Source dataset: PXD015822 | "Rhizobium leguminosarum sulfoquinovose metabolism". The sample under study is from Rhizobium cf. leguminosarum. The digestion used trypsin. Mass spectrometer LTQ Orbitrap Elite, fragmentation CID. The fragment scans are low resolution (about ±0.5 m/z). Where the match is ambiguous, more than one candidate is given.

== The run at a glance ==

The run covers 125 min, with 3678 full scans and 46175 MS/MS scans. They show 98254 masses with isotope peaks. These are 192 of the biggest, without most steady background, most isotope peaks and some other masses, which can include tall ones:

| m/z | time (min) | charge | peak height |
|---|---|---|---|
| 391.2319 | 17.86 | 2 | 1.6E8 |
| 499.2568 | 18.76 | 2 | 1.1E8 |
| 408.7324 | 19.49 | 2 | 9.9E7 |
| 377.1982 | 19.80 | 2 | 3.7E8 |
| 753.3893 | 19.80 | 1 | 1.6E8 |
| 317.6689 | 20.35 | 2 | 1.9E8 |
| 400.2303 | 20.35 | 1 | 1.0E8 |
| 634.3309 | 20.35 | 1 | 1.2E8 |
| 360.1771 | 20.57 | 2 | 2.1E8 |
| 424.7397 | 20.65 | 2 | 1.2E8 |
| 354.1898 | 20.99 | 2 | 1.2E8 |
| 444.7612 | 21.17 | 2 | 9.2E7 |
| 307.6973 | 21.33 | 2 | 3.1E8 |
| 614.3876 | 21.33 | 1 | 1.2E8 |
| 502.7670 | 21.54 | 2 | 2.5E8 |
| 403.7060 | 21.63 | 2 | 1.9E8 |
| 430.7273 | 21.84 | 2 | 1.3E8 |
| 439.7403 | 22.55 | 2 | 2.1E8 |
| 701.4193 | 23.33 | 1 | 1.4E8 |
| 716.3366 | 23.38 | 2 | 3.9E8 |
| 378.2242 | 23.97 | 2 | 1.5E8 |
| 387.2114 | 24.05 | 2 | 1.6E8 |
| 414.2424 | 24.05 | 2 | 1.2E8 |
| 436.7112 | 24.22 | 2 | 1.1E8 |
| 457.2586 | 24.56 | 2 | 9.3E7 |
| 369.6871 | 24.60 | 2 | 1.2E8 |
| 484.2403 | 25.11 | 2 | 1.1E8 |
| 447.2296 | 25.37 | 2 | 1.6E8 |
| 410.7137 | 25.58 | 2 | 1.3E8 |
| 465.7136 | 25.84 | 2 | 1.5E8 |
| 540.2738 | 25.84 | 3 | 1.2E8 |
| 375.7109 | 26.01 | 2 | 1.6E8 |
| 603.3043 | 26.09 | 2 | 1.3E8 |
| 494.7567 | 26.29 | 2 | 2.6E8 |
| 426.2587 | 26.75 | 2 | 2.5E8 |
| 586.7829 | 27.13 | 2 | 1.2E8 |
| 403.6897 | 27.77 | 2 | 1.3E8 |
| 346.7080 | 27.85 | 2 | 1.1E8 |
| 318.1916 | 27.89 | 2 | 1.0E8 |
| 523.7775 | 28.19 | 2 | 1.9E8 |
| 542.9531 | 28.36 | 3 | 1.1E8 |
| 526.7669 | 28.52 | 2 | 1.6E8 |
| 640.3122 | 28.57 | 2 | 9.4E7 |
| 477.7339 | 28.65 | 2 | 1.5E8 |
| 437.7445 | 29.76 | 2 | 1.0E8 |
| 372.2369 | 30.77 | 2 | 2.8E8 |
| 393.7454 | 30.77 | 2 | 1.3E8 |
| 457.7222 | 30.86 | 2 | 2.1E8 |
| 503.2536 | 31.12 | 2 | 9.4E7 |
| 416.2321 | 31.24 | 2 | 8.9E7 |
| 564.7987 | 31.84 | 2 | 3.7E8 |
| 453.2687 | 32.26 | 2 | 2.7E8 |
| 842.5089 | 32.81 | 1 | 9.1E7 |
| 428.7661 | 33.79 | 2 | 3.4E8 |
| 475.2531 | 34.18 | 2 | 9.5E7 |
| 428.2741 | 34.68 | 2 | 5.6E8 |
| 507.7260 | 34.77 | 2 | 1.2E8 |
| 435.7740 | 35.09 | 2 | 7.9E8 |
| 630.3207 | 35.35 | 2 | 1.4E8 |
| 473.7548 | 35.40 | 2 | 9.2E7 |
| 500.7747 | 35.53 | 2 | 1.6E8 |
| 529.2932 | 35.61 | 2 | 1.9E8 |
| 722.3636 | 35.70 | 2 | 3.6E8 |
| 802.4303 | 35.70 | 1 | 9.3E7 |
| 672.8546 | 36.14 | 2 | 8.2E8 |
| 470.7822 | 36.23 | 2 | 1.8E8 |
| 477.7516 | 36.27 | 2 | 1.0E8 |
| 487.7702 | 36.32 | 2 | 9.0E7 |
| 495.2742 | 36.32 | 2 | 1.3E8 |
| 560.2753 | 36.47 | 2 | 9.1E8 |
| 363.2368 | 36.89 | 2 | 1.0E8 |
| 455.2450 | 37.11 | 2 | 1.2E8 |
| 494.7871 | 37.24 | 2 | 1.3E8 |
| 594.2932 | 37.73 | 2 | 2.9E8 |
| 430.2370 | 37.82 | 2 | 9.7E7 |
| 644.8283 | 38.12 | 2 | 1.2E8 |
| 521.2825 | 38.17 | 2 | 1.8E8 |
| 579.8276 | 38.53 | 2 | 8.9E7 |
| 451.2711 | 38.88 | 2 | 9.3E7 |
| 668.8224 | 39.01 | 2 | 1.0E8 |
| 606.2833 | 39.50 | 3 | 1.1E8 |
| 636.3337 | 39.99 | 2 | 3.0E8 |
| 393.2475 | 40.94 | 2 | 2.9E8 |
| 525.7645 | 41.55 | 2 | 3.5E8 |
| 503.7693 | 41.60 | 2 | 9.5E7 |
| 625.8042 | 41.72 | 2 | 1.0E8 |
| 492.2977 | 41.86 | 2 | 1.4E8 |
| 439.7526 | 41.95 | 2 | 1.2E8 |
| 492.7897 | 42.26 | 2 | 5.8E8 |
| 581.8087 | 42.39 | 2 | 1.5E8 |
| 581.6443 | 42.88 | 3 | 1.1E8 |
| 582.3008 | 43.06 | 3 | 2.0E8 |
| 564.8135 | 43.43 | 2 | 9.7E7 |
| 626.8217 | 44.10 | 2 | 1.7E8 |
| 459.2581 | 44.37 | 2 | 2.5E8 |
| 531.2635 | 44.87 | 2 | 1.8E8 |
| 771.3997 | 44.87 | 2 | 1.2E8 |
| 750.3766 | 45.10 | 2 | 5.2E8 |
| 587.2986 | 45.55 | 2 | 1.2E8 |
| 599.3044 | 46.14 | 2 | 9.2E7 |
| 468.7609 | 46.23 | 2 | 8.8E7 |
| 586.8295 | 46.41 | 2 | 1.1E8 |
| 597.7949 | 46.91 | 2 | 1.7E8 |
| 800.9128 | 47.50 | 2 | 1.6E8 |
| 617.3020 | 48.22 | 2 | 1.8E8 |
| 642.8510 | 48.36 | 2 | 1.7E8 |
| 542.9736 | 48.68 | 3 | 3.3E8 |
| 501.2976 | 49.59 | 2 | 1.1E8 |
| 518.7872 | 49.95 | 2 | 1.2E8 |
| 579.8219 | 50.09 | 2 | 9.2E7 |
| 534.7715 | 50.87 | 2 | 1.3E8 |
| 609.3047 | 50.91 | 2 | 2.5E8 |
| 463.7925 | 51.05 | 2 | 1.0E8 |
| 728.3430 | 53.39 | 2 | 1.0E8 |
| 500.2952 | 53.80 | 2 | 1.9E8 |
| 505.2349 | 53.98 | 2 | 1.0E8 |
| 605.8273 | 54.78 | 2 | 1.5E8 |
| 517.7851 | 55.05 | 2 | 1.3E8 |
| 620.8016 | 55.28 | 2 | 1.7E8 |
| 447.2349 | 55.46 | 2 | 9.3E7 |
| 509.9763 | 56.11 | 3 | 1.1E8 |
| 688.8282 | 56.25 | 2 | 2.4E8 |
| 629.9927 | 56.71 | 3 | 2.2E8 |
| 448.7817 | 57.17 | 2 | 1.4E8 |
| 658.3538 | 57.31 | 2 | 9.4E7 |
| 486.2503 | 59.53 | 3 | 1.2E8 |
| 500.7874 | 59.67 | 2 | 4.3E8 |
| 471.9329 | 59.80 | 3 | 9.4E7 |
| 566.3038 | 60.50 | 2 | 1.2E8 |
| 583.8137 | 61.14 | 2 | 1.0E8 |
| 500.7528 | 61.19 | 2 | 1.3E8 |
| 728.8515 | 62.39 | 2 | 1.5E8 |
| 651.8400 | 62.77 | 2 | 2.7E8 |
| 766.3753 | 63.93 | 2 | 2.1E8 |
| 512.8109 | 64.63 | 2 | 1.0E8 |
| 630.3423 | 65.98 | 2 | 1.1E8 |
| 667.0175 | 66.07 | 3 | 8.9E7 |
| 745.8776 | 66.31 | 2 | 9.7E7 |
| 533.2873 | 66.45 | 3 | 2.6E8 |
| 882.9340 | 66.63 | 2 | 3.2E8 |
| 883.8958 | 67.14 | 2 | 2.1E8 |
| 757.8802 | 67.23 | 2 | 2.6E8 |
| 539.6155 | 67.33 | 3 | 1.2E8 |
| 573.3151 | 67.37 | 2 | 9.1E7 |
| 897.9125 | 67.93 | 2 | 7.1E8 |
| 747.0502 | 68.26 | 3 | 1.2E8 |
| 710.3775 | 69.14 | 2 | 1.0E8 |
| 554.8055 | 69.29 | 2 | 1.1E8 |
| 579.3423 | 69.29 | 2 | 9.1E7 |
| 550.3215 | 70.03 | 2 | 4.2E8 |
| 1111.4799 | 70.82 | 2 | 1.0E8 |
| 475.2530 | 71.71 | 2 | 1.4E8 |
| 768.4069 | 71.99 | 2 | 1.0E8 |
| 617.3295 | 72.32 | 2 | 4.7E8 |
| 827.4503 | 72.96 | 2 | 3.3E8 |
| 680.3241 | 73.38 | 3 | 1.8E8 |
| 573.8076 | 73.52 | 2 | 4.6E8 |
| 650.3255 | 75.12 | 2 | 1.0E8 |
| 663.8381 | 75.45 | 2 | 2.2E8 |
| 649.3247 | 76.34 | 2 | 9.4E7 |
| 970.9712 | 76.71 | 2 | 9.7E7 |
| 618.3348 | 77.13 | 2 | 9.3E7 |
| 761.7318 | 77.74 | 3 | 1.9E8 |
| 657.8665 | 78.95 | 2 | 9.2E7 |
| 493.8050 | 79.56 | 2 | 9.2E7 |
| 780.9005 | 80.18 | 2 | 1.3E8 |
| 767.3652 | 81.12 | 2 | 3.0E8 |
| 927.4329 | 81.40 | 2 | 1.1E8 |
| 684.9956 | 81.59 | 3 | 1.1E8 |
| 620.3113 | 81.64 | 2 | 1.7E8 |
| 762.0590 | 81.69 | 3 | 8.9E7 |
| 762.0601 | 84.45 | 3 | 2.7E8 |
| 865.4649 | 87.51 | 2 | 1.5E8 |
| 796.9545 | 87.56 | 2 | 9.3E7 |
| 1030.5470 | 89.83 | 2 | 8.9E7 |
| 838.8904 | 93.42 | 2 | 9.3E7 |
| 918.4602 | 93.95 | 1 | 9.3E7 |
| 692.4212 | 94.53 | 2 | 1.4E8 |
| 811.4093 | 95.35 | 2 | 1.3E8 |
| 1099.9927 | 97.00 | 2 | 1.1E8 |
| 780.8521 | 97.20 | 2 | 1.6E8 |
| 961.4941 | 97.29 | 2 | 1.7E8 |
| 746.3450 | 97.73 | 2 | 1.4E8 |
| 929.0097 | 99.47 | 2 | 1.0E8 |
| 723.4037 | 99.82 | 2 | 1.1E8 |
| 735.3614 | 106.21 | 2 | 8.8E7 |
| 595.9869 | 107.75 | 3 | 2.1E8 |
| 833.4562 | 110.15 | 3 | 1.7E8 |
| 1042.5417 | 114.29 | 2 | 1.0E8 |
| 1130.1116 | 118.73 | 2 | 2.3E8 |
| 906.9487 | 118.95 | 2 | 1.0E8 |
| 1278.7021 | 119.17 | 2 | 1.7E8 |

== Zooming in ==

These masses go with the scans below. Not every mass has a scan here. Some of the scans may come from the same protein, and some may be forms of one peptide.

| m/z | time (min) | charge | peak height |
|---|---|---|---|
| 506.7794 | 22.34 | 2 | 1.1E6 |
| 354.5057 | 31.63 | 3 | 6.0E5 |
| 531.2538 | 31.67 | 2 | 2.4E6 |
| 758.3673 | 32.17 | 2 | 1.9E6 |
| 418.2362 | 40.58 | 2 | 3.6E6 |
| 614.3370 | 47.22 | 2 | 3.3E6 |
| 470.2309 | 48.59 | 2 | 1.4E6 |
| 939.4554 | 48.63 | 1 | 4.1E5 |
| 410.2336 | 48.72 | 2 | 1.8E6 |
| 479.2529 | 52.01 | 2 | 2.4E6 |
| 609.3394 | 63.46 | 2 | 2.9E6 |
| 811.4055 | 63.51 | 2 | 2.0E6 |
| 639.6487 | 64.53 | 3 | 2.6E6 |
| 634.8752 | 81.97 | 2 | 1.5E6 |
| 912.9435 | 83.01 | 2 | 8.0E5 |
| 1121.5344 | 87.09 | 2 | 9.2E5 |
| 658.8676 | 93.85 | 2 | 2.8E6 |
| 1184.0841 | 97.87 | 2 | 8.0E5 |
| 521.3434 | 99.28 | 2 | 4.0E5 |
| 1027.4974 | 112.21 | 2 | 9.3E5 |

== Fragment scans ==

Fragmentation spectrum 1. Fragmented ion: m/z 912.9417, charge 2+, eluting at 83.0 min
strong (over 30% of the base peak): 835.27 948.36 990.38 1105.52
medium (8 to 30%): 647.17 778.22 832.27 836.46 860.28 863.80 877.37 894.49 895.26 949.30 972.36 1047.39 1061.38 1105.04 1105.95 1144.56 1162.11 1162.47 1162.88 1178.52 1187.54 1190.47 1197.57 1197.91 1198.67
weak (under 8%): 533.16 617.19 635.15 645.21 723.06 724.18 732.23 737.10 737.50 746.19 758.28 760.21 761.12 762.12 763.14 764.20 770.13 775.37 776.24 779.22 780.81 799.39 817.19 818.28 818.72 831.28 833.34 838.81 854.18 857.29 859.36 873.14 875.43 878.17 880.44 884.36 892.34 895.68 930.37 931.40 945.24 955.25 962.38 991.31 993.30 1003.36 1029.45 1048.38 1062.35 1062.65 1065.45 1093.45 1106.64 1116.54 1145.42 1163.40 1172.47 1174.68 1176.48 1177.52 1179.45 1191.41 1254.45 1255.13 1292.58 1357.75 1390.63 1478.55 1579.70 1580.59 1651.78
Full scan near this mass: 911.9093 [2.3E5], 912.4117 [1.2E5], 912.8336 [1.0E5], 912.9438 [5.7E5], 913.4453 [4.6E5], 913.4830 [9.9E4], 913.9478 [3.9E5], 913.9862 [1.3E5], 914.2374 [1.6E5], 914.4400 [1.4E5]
Sequence: GYVDSIEIIGMNDATAR (secure)
From: ABC transporter substrate-binding protein (ELI03_34330, A0A4Q8X6W1, Rhizobium leguminosarum)
Interpreted peaks:
533.16 → y5
647.17 → y6
778.22 → y7
835.27 → y8
948.36 → y9
1061.38 → y10
1190.47 → y11
1390.63 → y13
884.36 → y16^2+
635.15 → b6
764.20 → b7
877.37 → b8
990.38 → b9
1047.39 → b10
1178.52 → b11
1292.58 → b12
1478.55 → b14
1579.70 → b15
760.21 → y7-18
817.19 → y8-18
818.28 → y8-17
930.37 → y9-18
931.40 → y9-17
1172.47 → y11-18
617.19 → b6-18
746.19 → b7-18
859.36 → b8-18
972.36 → b9-18
1029.45 → b10-18
962.38 → a9
779.22 → y7 13C
836.46 → y8 13C
878.17 → b8 13C
949.30 → y9 13C
991.31 → b9 13C
1048.38 → b10 13C
1062.35 → y10 13C
1179.45 → b11 13C
1191.41 → y11 13C
1580.59 → b15 13C

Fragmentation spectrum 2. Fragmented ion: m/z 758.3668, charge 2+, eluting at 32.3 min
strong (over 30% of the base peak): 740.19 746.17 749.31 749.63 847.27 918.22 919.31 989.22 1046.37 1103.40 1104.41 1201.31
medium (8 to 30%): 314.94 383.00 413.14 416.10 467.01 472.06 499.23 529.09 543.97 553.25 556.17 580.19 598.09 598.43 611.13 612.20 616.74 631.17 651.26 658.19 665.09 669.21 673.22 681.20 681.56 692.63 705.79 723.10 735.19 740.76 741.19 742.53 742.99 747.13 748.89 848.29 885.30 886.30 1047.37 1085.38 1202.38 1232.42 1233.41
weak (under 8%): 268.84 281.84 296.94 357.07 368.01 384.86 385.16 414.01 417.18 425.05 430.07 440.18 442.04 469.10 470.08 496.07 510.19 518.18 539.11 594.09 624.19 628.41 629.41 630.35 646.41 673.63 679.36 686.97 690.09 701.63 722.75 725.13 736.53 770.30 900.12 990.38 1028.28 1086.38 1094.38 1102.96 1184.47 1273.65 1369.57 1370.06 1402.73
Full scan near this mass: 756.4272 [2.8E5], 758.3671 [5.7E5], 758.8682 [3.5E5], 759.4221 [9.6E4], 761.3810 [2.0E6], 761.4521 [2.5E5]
Sequence: LGLEGGAATDSNDPAK (secure)
From: ABC transporter substrate-binding protein (ELI03_34330, A0A4Q8X6W1, Rhizobium leguminosarum)
Interpreted peaks:
314.94 → y3
430.07 → y4
631.17 → y6
746.17 → y7
847.27 → y8
918.22 → y9
989.22 → y10
1046.37 → y11
1103.40 → y12
1232.42 → y13
616.74 → y13^2+
673.22 → y14^2+
413.14 → b4
470.08 → b5
598.09 → b7
669.21 → b8
770.30 → b9
885.30 → b10
1201.31 → b13
1369.57 → b15
1028.28 → y11-18
1085.38 → y12-18
580.19 → b7-18
651.26 → b8-18
1184.47 → b13-17
385.16 → a4
442.04 → a5
499.23 → a6
749.31 → parent-18^2+
747.13 → y7 13C
848.29 → y8 13C
886.30 → b10 13C
919.31 → y9 13C
990.38 → y10 13C
1047.37 → y11 13C
1104.41 → y12 13C
1202.38 → b13 13C
1233.41 → y13 13C

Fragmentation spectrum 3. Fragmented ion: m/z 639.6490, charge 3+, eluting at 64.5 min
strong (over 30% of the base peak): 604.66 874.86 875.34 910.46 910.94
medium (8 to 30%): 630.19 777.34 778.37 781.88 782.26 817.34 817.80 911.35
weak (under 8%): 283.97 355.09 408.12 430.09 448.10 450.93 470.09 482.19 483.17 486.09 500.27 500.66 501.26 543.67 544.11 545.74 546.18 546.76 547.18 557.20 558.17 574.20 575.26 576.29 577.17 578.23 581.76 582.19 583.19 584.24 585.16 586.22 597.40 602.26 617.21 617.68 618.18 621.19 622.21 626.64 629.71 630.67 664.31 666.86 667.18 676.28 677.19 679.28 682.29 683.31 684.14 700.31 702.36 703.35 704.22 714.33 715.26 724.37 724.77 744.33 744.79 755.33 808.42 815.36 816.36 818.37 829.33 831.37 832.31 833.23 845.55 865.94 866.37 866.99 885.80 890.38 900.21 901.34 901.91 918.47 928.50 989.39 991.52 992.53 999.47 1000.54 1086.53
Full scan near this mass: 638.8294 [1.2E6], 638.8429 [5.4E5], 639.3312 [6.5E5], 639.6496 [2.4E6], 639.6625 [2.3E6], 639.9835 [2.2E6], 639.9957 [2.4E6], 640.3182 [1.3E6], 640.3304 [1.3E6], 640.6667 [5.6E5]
Sequence: PADADDVFSALTQRPGEK (secure)
From: Acid tolerance regulatory protein ActR (actR, A0A2K9ZAA0, Rhizobium leguminosarum)
Interpreted peaks:
714.33 → y6
815.36 → y7
928.50 → y8
999.47 → y9
1086.53 → y10
782.26 → y14^2+
817.34 → y15^2+
874.86 → y16^2+
910.46 → y17^2+
355.09 → b4
470.09 → b5
585.16 → b6
831.37 → b8
918.47 → b9
989.39 → b10
816.36 → y7 13C

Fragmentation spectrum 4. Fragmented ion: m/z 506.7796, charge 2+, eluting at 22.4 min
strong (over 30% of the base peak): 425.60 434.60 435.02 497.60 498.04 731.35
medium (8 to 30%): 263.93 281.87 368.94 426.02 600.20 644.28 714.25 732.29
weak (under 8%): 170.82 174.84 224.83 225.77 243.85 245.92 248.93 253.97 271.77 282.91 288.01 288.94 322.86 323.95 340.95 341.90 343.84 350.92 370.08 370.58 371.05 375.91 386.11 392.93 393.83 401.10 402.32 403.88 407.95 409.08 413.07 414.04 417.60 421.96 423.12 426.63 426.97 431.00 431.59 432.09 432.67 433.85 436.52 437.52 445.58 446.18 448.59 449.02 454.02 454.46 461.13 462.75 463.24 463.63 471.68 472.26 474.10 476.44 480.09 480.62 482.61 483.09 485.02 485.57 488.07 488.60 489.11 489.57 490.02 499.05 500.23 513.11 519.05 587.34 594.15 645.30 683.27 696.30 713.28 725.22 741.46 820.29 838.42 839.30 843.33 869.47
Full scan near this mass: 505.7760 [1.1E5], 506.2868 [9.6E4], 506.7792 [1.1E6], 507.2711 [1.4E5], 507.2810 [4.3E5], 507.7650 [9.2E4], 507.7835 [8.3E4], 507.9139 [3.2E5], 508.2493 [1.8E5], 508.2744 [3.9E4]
Sequence: SGHSGSVLLR (secure)
From: ABC transporter substrate-binding protein (ELI03_34330, A0A4Q8X6W1, Rhizobium leguminosarum)
Interpreted peaks:
174.84 → y1
288.01 → y2
401.10 → y3
500.23 → y4
587.34 → y5
644.28 → y6
731.35 → y7
434.60 → y8^2+
281.87 → b3
368.94 → b4
426.02 → b5
725.22 → b8
838.42 → b9
713.28 → y7-18
714.25 → y7-17
263.93 → b3-18
407.95 → b5-18
594.15 → b7-18
497.60 → parent-18^2+
370.08 → b4 13C
645.30 → y6 13C
732.29 → y7 13C
839.30 → b9 13C

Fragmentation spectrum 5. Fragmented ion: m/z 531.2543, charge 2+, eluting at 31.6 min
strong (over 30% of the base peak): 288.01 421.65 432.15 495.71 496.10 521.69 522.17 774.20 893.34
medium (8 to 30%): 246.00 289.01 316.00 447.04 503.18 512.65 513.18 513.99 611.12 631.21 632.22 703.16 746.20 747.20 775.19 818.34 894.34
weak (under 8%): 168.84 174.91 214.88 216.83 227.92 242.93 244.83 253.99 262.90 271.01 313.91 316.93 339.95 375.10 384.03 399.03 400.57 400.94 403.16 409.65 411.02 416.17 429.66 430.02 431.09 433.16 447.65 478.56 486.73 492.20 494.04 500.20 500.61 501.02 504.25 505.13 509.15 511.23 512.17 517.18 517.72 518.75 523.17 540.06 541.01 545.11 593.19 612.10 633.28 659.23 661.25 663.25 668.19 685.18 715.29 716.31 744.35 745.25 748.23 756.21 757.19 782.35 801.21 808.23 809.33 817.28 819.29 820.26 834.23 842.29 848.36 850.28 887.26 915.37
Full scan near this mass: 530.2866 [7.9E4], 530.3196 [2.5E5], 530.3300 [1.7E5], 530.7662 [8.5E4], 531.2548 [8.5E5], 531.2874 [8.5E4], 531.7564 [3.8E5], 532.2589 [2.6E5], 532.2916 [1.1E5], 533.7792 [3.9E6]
Sequence: APFDNNDLR (probable)
From: ABC transporter substrate-binding protein (ELI03_34330, A0A4Q8X6W1, Rhizobium leguminosarum)
Interpreted peaks:
174.91 → y1
403.16 → y3
631.21 → y5
746.20 → y6
893.34 → y7
447.04 → y7^2+
495.71 → y8^2+
316.00 → b3
431.09 → b4
545.11 → b5
659.23 → b6
774.20 → b7
887.26 → b8
756.21 → b7-18
757.19 → b7-17
288.01 → y2 or a3
522.17 → parent-18^2+
747.20 → y6 13C
775.19 → b7 13C
894.34 → y7 13C

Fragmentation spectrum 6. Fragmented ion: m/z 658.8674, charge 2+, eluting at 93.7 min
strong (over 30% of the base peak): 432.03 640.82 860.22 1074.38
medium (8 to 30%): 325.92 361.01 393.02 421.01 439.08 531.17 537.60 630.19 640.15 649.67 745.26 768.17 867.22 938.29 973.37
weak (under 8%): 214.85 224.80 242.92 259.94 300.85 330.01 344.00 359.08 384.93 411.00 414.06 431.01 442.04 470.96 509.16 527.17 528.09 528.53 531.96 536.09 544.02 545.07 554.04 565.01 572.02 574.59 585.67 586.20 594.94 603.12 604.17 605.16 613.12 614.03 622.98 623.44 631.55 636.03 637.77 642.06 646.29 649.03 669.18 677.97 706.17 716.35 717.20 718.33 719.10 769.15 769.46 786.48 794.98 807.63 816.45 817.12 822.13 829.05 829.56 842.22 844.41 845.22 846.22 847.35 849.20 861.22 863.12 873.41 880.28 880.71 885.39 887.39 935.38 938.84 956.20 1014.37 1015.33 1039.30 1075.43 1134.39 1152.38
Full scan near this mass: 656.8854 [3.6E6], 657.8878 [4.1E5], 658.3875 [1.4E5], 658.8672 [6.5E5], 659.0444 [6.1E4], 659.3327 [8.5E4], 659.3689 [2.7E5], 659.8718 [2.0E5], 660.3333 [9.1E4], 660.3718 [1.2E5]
Sequence: ELTIDDVVATLK (secure)
From: ABC transporter substrate-binding protein (ELI03_34330, A0A4Q8X6W1, Rhizobium leguminosarum)
Interpreted peaks:
259.94 → y2
361.01 → y3
432.03 → y4
531.17 → y5
630.19 → y6
745.26 → y7
860.22 → y8
973.37 → y9
1074.38 → y10
537.60 → y10^2+
242.92 → b2
572.02 → b5
885.39 → b8
956.20 → b9
414.06 → y4-18
842.22 → y8-18
325.92 → b3-18
439.08 → b4-18
554.04 → b5-18
669.18 → b6-18
768.17 → b7-18
867.22 → b8-18
938.29 → b9-18
1039.30 → b10-18
1152.38 → b11-18
214.85 → a2
649.67 → parent-18^2+
769.15 → b7-18 13C
861.22 → y8 13C
1075.43 → y10 13C

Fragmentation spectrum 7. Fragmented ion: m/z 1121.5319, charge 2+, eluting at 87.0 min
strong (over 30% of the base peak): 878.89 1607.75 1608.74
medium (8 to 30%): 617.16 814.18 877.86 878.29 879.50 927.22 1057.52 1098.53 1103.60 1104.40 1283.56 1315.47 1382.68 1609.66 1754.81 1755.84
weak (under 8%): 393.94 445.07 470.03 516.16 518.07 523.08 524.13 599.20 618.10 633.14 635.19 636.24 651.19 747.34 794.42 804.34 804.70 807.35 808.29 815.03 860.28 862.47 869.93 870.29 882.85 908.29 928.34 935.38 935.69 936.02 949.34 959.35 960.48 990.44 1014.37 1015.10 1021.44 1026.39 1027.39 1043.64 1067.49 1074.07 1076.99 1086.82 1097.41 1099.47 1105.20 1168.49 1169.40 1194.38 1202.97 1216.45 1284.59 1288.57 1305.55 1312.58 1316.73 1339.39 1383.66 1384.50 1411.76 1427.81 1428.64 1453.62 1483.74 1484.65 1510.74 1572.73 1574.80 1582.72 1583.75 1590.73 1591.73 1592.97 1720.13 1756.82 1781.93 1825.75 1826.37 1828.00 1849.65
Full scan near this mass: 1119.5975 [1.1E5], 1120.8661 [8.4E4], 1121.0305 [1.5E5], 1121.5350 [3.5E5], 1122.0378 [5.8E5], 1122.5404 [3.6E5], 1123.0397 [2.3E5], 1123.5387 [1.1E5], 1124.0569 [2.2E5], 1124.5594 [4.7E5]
Sequence: TSEVAFPGAVDAAVLYQESC[Carbamidomethyl]K (secure)
From: ABC transporter substrate-binding protein (ELI03_34330, A0A4Q8X6W1, Rhizobium leguminosarum)
Interpreted peaks:
393.94 → y3
523.08 → y4
651.19 → y5
814.18 → y6
927.22 → y7
1026.39 → y8
1097.41 → y9
1168.49 → y10
1283.56 → y11
1382.68 → y12
1453.62 → y13
1510.74 → y14
1607.75 → y15
1754.81 → y16
878.29 → y16^2+
1825.75 → y17
635.19 → b6
860.28 → b9
959.35 → b10
1216.45 → b13
1315.47 → b14
1428.64 → b15
1590.73 → y15-17
470.03 → b5-18
617.16 → b6-18
815.03 → y6 13C
928.34 → y7 13C
960.48 → b10 13C
1169.40 → y10 13C
1284.59 → y11 13C
1383.66 → y12 13C
1608.74 → y15 13C
1755.84 → y16 13C

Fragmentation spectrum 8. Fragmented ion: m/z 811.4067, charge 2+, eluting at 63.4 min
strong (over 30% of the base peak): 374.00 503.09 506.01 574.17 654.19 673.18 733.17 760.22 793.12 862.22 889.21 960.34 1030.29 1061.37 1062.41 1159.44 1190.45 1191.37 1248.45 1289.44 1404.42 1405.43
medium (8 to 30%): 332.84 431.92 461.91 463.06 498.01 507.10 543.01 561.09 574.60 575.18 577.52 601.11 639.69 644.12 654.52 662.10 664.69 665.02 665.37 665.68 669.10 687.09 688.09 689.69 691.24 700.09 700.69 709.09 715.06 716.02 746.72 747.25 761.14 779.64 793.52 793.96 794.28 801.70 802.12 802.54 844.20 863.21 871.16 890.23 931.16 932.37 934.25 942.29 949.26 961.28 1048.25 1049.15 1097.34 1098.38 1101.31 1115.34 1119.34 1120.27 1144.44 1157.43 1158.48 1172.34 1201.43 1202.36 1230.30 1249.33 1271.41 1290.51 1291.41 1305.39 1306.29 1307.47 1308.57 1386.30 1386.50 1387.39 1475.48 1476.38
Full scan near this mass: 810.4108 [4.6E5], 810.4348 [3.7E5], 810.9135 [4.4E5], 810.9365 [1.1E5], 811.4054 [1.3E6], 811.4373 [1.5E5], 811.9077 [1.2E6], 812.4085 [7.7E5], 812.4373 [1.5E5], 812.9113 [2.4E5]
Sequence: GFQVETAESVAEGVAK (secure)
From: Acid tolerance regulatory protein ActR (actR, A0A2K9ZAA0, Rhizobium leguminosarum)
Interpreted peaks:
374.00 → y4
503.09 → y5
574.17 → y6
673.18 → y7
760.22 → y8
889.21 → y9
960.34 → y10
1061.37 → y11
1190.45 → y12
1289.44 → y13
332.84 → b3
431.92 → b4
561.09 → b5
662.10 → b6
733.17 → b7
862.22 → b8
949.26 → b9
1048.25 → b10
1119.34 → b11
1248.45 → b12
1305.39 → b13
1404.42 → b14
1475.48 → b15
942.29 → y10-18
543.01 → b5-18
644.12 → b6-18
844.20 → b8-18
931.16 → b9-18
1030.29 → b10-18
1101.31 → b11-18
1230.30 → b12-18
1386.50 → b14-18
761.14 → y8 13C
863.21 → b8 13C
890.23 → y9 13C
961.28 → y10 13C
1049.15 → b10 13C
1062.41 → y11 13C
1120.27 → b11 13C
1191.37 → y12 13C
1249.33 → b12 13C
1290.51 → y13 13C
1306.29 → b13 13C
1405.43 → b14 13C
1476.38 → b15 13C

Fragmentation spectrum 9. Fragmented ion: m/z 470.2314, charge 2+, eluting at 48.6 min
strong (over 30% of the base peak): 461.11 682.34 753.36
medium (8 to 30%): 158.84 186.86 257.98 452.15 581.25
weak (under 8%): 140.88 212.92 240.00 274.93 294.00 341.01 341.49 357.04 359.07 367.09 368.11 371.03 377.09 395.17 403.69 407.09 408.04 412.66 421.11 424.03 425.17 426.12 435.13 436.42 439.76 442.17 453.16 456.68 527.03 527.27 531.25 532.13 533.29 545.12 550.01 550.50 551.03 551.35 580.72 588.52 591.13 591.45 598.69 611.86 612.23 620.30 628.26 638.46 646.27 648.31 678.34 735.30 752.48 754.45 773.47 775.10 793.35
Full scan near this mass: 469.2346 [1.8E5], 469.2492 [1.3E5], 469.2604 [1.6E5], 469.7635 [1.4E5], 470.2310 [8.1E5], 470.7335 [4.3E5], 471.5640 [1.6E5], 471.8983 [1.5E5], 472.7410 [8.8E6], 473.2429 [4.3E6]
Sequence: DAATWTFK (secure)
From: ABC transporter substrate-binding protein (ELI03_34330, A0A4Q8X6W1, Rhizobium leguminosarum)
Interpreted peaks:
294.00 → y2
395.17 → y3
581.25 → y4
682.34 → y5
753.36 → y6
186.86 → b2
257.98 → b3
359.07 → b4
646.27 → b6
368.11 → y6-18^2+
341.01 → b4-18
461.11 → parent-18^2+
754.45 → y6 13C

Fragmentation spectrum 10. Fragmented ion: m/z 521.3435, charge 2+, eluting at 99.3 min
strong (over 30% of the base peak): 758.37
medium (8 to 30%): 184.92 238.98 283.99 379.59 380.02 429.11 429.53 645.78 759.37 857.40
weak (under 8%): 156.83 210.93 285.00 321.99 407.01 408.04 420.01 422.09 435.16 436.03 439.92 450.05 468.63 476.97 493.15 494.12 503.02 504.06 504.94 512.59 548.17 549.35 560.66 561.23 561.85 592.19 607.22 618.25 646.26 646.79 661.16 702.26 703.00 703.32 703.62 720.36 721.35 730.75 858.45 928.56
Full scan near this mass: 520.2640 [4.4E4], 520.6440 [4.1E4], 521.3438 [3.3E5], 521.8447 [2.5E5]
Sequence: IAVPLLLFR (secure)
From: Transporter (B5P46_32140, A0A4Q1TEB6, Rhizobium leguminosarum)
Interpreted peaks:
321.99 → y2
435.16 → y3
548.17 → y4
758.37 → y6
379.59 → y6^2+
857.40 → y7
429.11 → y7^2+
928.56 → y8
184.92 → b2
283.99 → b3
494.12 → b5
607.22 → b6
720.36 → b7
702.26 → b7-18
721.35 → b7 13C
759.37 → y6 13C
858.45 → y7 13C

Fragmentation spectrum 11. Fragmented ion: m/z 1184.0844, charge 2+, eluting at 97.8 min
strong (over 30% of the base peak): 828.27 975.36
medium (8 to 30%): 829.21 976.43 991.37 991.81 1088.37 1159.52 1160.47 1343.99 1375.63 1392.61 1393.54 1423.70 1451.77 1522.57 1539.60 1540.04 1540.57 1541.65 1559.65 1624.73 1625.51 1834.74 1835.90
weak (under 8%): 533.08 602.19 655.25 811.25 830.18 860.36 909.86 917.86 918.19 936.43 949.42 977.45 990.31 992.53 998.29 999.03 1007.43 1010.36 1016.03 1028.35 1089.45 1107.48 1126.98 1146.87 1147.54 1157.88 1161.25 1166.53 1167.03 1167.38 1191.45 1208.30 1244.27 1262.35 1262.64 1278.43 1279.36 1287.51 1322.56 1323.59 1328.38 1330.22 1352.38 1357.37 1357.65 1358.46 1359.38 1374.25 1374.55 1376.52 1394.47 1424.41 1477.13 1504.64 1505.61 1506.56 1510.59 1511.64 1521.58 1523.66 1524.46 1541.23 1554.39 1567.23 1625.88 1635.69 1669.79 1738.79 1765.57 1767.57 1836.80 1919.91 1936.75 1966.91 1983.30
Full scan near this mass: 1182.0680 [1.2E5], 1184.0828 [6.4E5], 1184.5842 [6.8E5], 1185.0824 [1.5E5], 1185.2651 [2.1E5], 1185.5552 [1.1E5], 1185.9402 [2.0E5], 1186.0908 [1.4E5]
Sequence: VGNDFPINSTYALFPEGIEQR (secure)
From: ABC transporter substrate-binding protein (ELI03_34330, A0A4Q8X6W1, Rhizobium leguminosarum)
Interpreted peaks:
828.27 → y7
975.36 → y8
1088.37 → y9
1159.52 → y10
1322.56 → y11
1423.70 → y12
1510.59 → y13
1624.73 → y14
1834.74 → y16
917.86 → y16^2+
991.37 → y17^2+
533.08 → b5
1392.61 → b13
1539.60 → b14
811.25 → y7-17
1028.35 → b10-17
1191.45 → b11-17
1374.55 → b13-18
1375.63 → b13-17
1521.58 → b14-18
1522.57 → b14-17
1511.64 → a14
829.21 → y7 13C
976.43 → y8 13C
1089.45 → y9 13C
1160.47 → y10 13C
1323.59 → y11 13C
1376.52 → b13-17 13C
1393.54 → b13 13C
1523.66 → b14-17 13C
1835.90 → y16 13C

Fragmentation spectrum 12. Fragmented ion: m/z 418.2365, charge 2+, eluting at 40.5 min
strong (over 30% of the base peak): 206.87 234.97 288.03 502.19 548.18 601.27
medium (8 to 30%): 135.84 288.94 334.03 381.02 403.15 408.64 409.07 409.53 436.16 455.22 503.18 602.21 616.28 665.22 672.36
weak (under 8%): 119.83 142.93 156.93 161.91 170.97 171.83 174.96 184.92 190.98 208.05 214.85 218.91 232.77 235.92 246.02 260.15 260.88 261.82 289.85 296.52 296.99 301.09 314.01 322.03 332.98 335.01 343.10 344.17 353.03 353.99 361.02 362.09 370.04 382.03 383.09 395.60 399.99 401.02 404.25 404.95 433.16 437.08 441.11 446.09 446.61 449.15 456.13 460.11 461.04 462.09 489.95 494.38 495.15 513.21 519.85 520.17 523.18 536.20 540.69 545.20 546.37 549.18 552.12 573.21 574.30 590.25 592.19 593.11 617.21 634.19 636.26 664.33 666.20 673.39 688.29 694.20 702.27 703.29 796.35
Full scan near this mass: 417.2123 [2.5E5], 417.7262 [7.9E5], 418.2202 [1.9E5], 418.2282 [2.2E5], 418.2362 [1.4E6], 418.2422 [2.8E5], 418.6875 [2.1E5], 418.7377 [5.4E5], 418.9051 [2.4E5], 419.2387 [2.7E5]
Sequence: YAVVDLR (secure)
From: Acid tolerance regulatory protein ActR (actR, A0A2K9ZAA0, Rhizobium leguminosarum)
Interpreted peaks:
174.96 → y1
288.03 → y2
403.15 → y3
502.19 → y4
601.27 → y5
301.09 → y5^2+
672.36 → y6
234.97 → b2
334.03 → b3
433.16 → b4
548.18 → b5
206.87 → a2
520.17 → a5
409.07 → parent-18^2+
404.25 → y3 13C
503.18 → y4 13C
549.18 → b5 13C
602.21 → y5 13C
673.39 → y6 13C

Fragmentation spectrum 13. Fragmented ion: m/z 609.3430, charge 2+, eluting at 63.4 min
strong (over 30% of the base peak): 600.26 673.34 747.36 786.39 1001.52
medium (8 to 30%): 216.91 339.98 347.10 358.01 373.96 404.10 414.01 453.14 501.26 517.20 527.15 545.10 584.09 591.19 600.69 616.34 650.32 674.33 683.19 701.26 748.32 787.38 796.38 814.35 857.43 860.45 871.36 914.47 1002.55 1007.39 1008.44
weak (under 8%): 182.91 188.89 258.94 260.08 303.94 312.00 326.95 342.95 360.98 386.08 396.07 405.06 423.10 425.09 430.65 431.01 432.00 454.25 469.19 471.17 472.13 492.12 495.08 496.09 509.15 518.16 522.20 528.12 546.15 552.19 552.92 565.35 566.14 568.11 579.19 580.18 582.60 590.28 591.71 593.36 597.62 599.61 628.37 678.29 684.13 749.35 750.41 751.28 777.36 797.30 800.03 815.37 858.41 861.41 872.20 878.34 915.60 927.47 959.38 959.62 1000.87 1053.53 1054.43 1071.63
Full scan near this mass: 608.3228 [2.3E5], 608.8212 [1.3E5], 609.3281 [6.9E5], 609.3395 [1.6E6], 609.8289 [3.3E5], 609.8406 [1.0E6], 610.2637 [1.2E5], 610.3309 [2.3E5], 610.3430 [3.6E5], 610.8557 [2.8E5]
Sequence: SESGALGVLGSIK (probable)
From: ABC transporter substrate-binding protein (ELI03_34330, A0A4Q8X6W1, Rhizobium leguminosarum)
Interpreted peaks:
260.08 → y2
347.10 → y3
517.20 → y5
616.34 → y6
673.34 → y7
786.39 → y8
857.43 → y9
914.47 → y10
1001.52 → y11
501.26 → y11^2+
216.91 → b2
303.94 → b3
360.98 → b4
432.00 → b5
545.10 → b6
701.26 → b8
814.35 → b9
871.36 → b10
1071.63 → b12
342.95 → b4-18
414.01 → b5-18
527.15 → b6-18
584.09 → b7-18
683.19 → b8-18
796.38 → b9-18
1053.53 → b12-18
404.10 → y4 or a5
600.26 → parent-18^2+
518.16 → y5 13C
528.12 → b6-18 13C
546.15 → b6 13C
674.33 → y7 13C
684.13 → b8-18 13C
787.38 → y8 13C
797.30 → b9-18 13C
815.37 → b9 13C
858.41 → y9 13C
872.20 → b10 13C
915.60 → y10 13C
1002.55 → y11 13C
1054.43 → b12-18 13C

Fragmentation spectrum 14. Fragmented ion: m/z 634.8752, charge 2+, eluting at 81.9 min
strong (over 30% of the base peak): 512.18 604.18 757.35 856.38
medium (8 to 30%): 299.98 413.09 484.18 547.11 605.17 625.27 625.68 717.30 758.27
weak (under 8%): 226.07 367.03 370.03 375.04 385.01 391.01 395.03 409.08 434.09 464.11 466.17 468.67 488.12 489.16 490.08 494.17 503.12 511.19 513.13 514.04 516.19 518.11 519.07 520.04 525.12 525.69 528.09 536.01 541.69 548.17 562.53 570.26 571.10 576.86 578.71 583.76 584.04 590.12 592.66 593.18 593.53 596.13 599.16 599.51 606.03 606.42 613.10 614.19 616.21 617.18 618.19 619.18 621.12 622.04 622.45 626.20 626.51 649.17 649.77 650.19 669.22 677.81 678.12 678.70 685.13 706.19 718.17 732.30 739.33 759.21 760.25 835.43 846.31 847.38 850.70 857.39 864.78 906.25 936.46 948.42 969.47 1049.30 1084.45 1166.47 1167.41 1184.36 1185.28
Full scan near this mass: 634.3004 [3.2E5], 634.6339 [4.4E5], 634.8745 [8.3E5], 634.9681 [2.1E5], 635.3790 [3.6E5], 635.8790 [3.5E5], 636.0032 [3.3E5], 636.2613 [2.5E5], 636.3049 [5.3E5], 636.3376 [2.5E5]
Sequence: ADLLVPIITGEK (secure)
From: ThuA-like domain-containing protein (A4A59_07160, A0A154IR49, Rhizobium leguminosarum)
Interpreted peaks:
434.09 → y4
547.11 → y5
757.35 → y7
856.38 → y8
969.47 → y9
541.69 → y10^2+
299.98 → b3
413.09 → b4
512.18 → b5
835.43 → b8
395.03 → b4-18
494.17 → b5-18
484.18 → a5
625.68 → parent-18^2+
513.13 → b5 13C
548.17 → y5 13C
758.27 → y7 13C
857.39 → y8 13C

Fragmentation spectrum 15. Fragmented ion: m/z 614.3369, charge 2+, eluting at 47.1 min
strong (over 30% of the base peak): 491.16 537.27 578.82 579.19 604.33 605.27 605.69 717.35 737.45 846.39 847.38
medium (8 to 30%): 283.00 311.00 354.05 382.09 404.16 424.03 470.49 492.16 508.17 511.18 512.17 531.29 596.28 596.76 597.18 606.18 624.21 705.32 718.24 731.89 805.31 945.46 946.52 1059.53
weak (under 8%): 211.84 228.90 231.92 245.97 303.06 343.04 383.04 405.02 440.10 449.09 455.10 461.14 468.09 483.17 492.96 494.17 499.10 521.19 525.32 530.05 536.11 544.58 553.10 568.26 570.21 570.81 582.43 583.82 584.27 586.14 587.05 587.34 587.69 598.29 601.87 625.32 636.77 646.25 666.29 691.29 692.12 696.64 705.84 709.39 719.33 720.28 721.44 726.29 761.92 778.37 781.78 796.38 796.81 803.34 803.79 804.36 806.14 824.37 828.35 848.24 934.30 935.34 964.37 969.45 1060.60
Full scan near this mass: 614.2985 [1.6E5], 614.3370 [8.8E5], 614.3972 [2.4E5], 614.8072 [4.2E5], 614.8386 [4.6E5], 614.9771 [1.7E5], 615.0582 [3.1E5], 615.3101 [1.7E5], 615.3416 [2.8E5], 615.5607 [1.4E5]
Sequence: APNVEILSTAGR (secure)
From: ABC transporter substrate-binding protein (ELI03_34330, A0A4Q8X6W1, Rhizobium leguminosarum)
Interpreted peaks:
303.06 → y3
404.16 → y4
491.16 → y5
604.33 → y6
717.35 → y7
846.39 → y8
945.46 → y9
1059.53 → y10
578.82 → y11^2+
283.00 → b3
382.09 → b4
511.18 → b5
624.21 → b6
737.45 → b7
824.37 → b8
828.35 → y8-18
494.17 → b5-17
720.28 → b7-17
354.05 → a4
483.17 → a5
596.28 → a6
709.39 → a7
605.69 → parent-18^2+
383.04 → b4 13C
405.02 → y4 13C
492.16 → y5 13C
512.17 → b5 13C
625.32 → b6 13C
718.24 → y7 13C
721.44 → b7-17 13C
847.38 → y8 13C
946.52 → y9 13C
1060.60 → y10 13C

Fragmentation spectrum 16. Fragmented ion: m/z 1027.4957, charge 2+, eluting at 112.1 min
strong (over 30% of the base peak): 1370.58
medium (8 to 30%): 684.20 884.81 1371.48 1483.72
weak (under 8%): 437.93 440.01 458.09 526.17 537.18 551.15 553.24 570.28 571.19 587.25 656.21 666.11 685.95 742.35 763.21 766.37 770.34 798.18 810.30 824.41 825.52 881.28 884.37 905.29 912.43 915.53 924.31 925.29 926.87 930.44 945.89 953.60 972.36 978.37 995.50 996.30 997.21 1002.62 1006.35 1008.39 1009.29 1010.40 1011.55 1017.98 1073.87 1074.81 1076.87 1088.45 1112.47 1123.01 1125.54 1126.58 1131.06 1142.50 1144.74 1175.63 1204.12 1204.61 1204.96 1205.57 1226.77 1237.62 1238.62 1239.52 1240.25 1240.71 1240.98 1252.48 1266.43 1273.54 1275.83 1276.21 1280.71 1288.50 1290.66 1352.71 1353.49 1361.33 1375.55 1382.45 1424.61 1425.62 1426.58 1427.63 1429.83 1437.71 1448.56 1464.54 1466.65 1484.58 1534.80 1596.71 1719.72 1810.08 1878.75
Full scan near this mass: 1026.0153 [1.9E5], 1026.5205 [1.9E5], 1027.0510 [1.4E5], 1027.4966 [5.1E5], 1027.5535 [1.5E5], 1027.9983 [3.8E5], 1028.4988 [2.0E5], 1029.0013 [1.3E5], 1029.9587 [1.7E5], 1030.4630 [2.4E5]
Sequence: DEGGVILPMFNDFVNASTK (secure)
From: ABC transporter substrate-binding protein (ELI03_34330, A0A4Q8X6W1, Rhizobium leguminosarum)
Interpreted peaks:
766.37 → y7
995.50 → y9
1142.50 → y10
1273.54 → y11
1370.58 → y12
1483.72 → y13
742.35 → y13^2+
1596.71 → y14
458.09 → b5
571.19 → b6
684.20 → b7
912.43 → b9
1288.50 → b12
1534.80 → b14
1719.72 → b16
978.37 → y9-17
1125.54 → y10-17
1353.49 → y12-17
1466.65 → y13-17
656.21 → a7
884.37 → a9
996.30 → y9 13C
1126.58 → y10-17 13C
1371.48 → y12 13C
1484.58 → y13 13C

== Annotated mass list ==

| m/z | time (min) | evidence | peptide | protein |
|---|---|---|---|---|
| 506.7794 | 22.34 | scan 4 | SGHSGSVLLR | ABC transporter substrate-binding protein (A0A4Q8X6W1) |
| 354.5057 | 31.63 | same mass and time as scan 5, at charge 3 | APFDNNDLR | ABC transporter substrate-binding protein (A0A4Q8X6W1) |
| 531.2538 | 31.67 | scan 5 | APFDNNDLR | ABC transporter substrate-binding protein (A0A4Q8X6W1) |
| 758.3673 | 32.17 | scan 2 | LGLEGGAATDSNDPAK | ABC transporter substrate-binding protein (A0A4Q8X6W1) |
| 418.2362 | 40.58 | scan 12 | YAVVDLR | actR |
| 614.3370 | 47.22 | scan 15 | APNVEILSTAGR | ABC transporter substrate-binding protein (A0A4Q8X6W1) |
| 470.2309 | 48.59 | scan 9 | DAATWTFK | ABC transporter substrate-binding protein (A0A4Q8X6W1) |
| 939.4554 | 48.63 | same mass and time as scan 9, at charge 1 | DAATWTFK | ABC transporter substrate-binding protein (A0A4Q8X6W1) |
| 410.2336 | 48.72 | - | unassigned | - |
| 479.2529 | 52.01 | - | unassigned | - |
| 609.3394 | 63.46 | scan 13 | SESGALGVLGSIK | ABC transporter substrate-binding protein (A0A4Q8X6W1) |
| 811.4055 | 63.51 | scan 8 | GFQVETAESVAEGVAK | actR |
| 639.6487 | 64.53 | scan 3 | PADADDVFSALTQRPGEK | actR |
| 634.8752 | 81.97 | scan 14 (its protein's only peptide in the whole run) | ADLLVPIITGEK | ThuA-like domain-containing protein (A0A154IR49) (rests on one peptide) |
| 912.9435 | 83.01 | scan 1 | GYVDSIEIIGMNDATAR | ABC transporter substrate-binding protein (A0A4Q8X6W1) |
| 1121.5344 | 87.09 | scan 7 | TSEVAFPGAVDAAVLYQESC[Carbamidomethyl]K | ABC transporter substrate-binding protein (A0A4Q8X6W1) |
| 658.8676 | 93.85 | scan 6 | ELTIDDVVATLK | ABC transporter substrate-binding protein (A0A4Q8X6W1) |
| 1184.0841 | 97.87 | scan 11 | VGNDFPINSTYALFPEGIEQR | ABC transporter substrate-binding protein (A0A4Q8X6W1) |
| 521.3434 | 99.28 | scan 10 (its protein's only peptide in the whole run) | IAVPLLLFR | Transporter (A0A4Q1TEB6) (rests on one peptide) |
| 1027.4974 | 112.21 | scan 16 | DEGGVILPMFNDFVNASTK | ABC transporter substrate-binding protein (A0A4Q8X6W1) |

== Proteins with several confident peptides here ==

- Scans 1, 2, 4, 5, 6, 7, 9, 11, 13, 15 and 16: 11 peptides of ABC transporter substrate-binding protein (ELI03_34330, A0A4Q8X6W1, Rhizobium leguminosarum). These scans cover residues 57-72, 112-119, 131-142, 149-161, 235-251, 277-288, 300-308, 331-351, 365-395 and 485-503 of its 529 residues.
- Scans 3, 8 and 12: 3 peptides of Acid tolerance regulatory protein ActR (actR, A0A2K9ZAA0, Rhizobium leguminosarum). These scans cover residues 57-72, 80-86 and 135-152 of its 205 residues.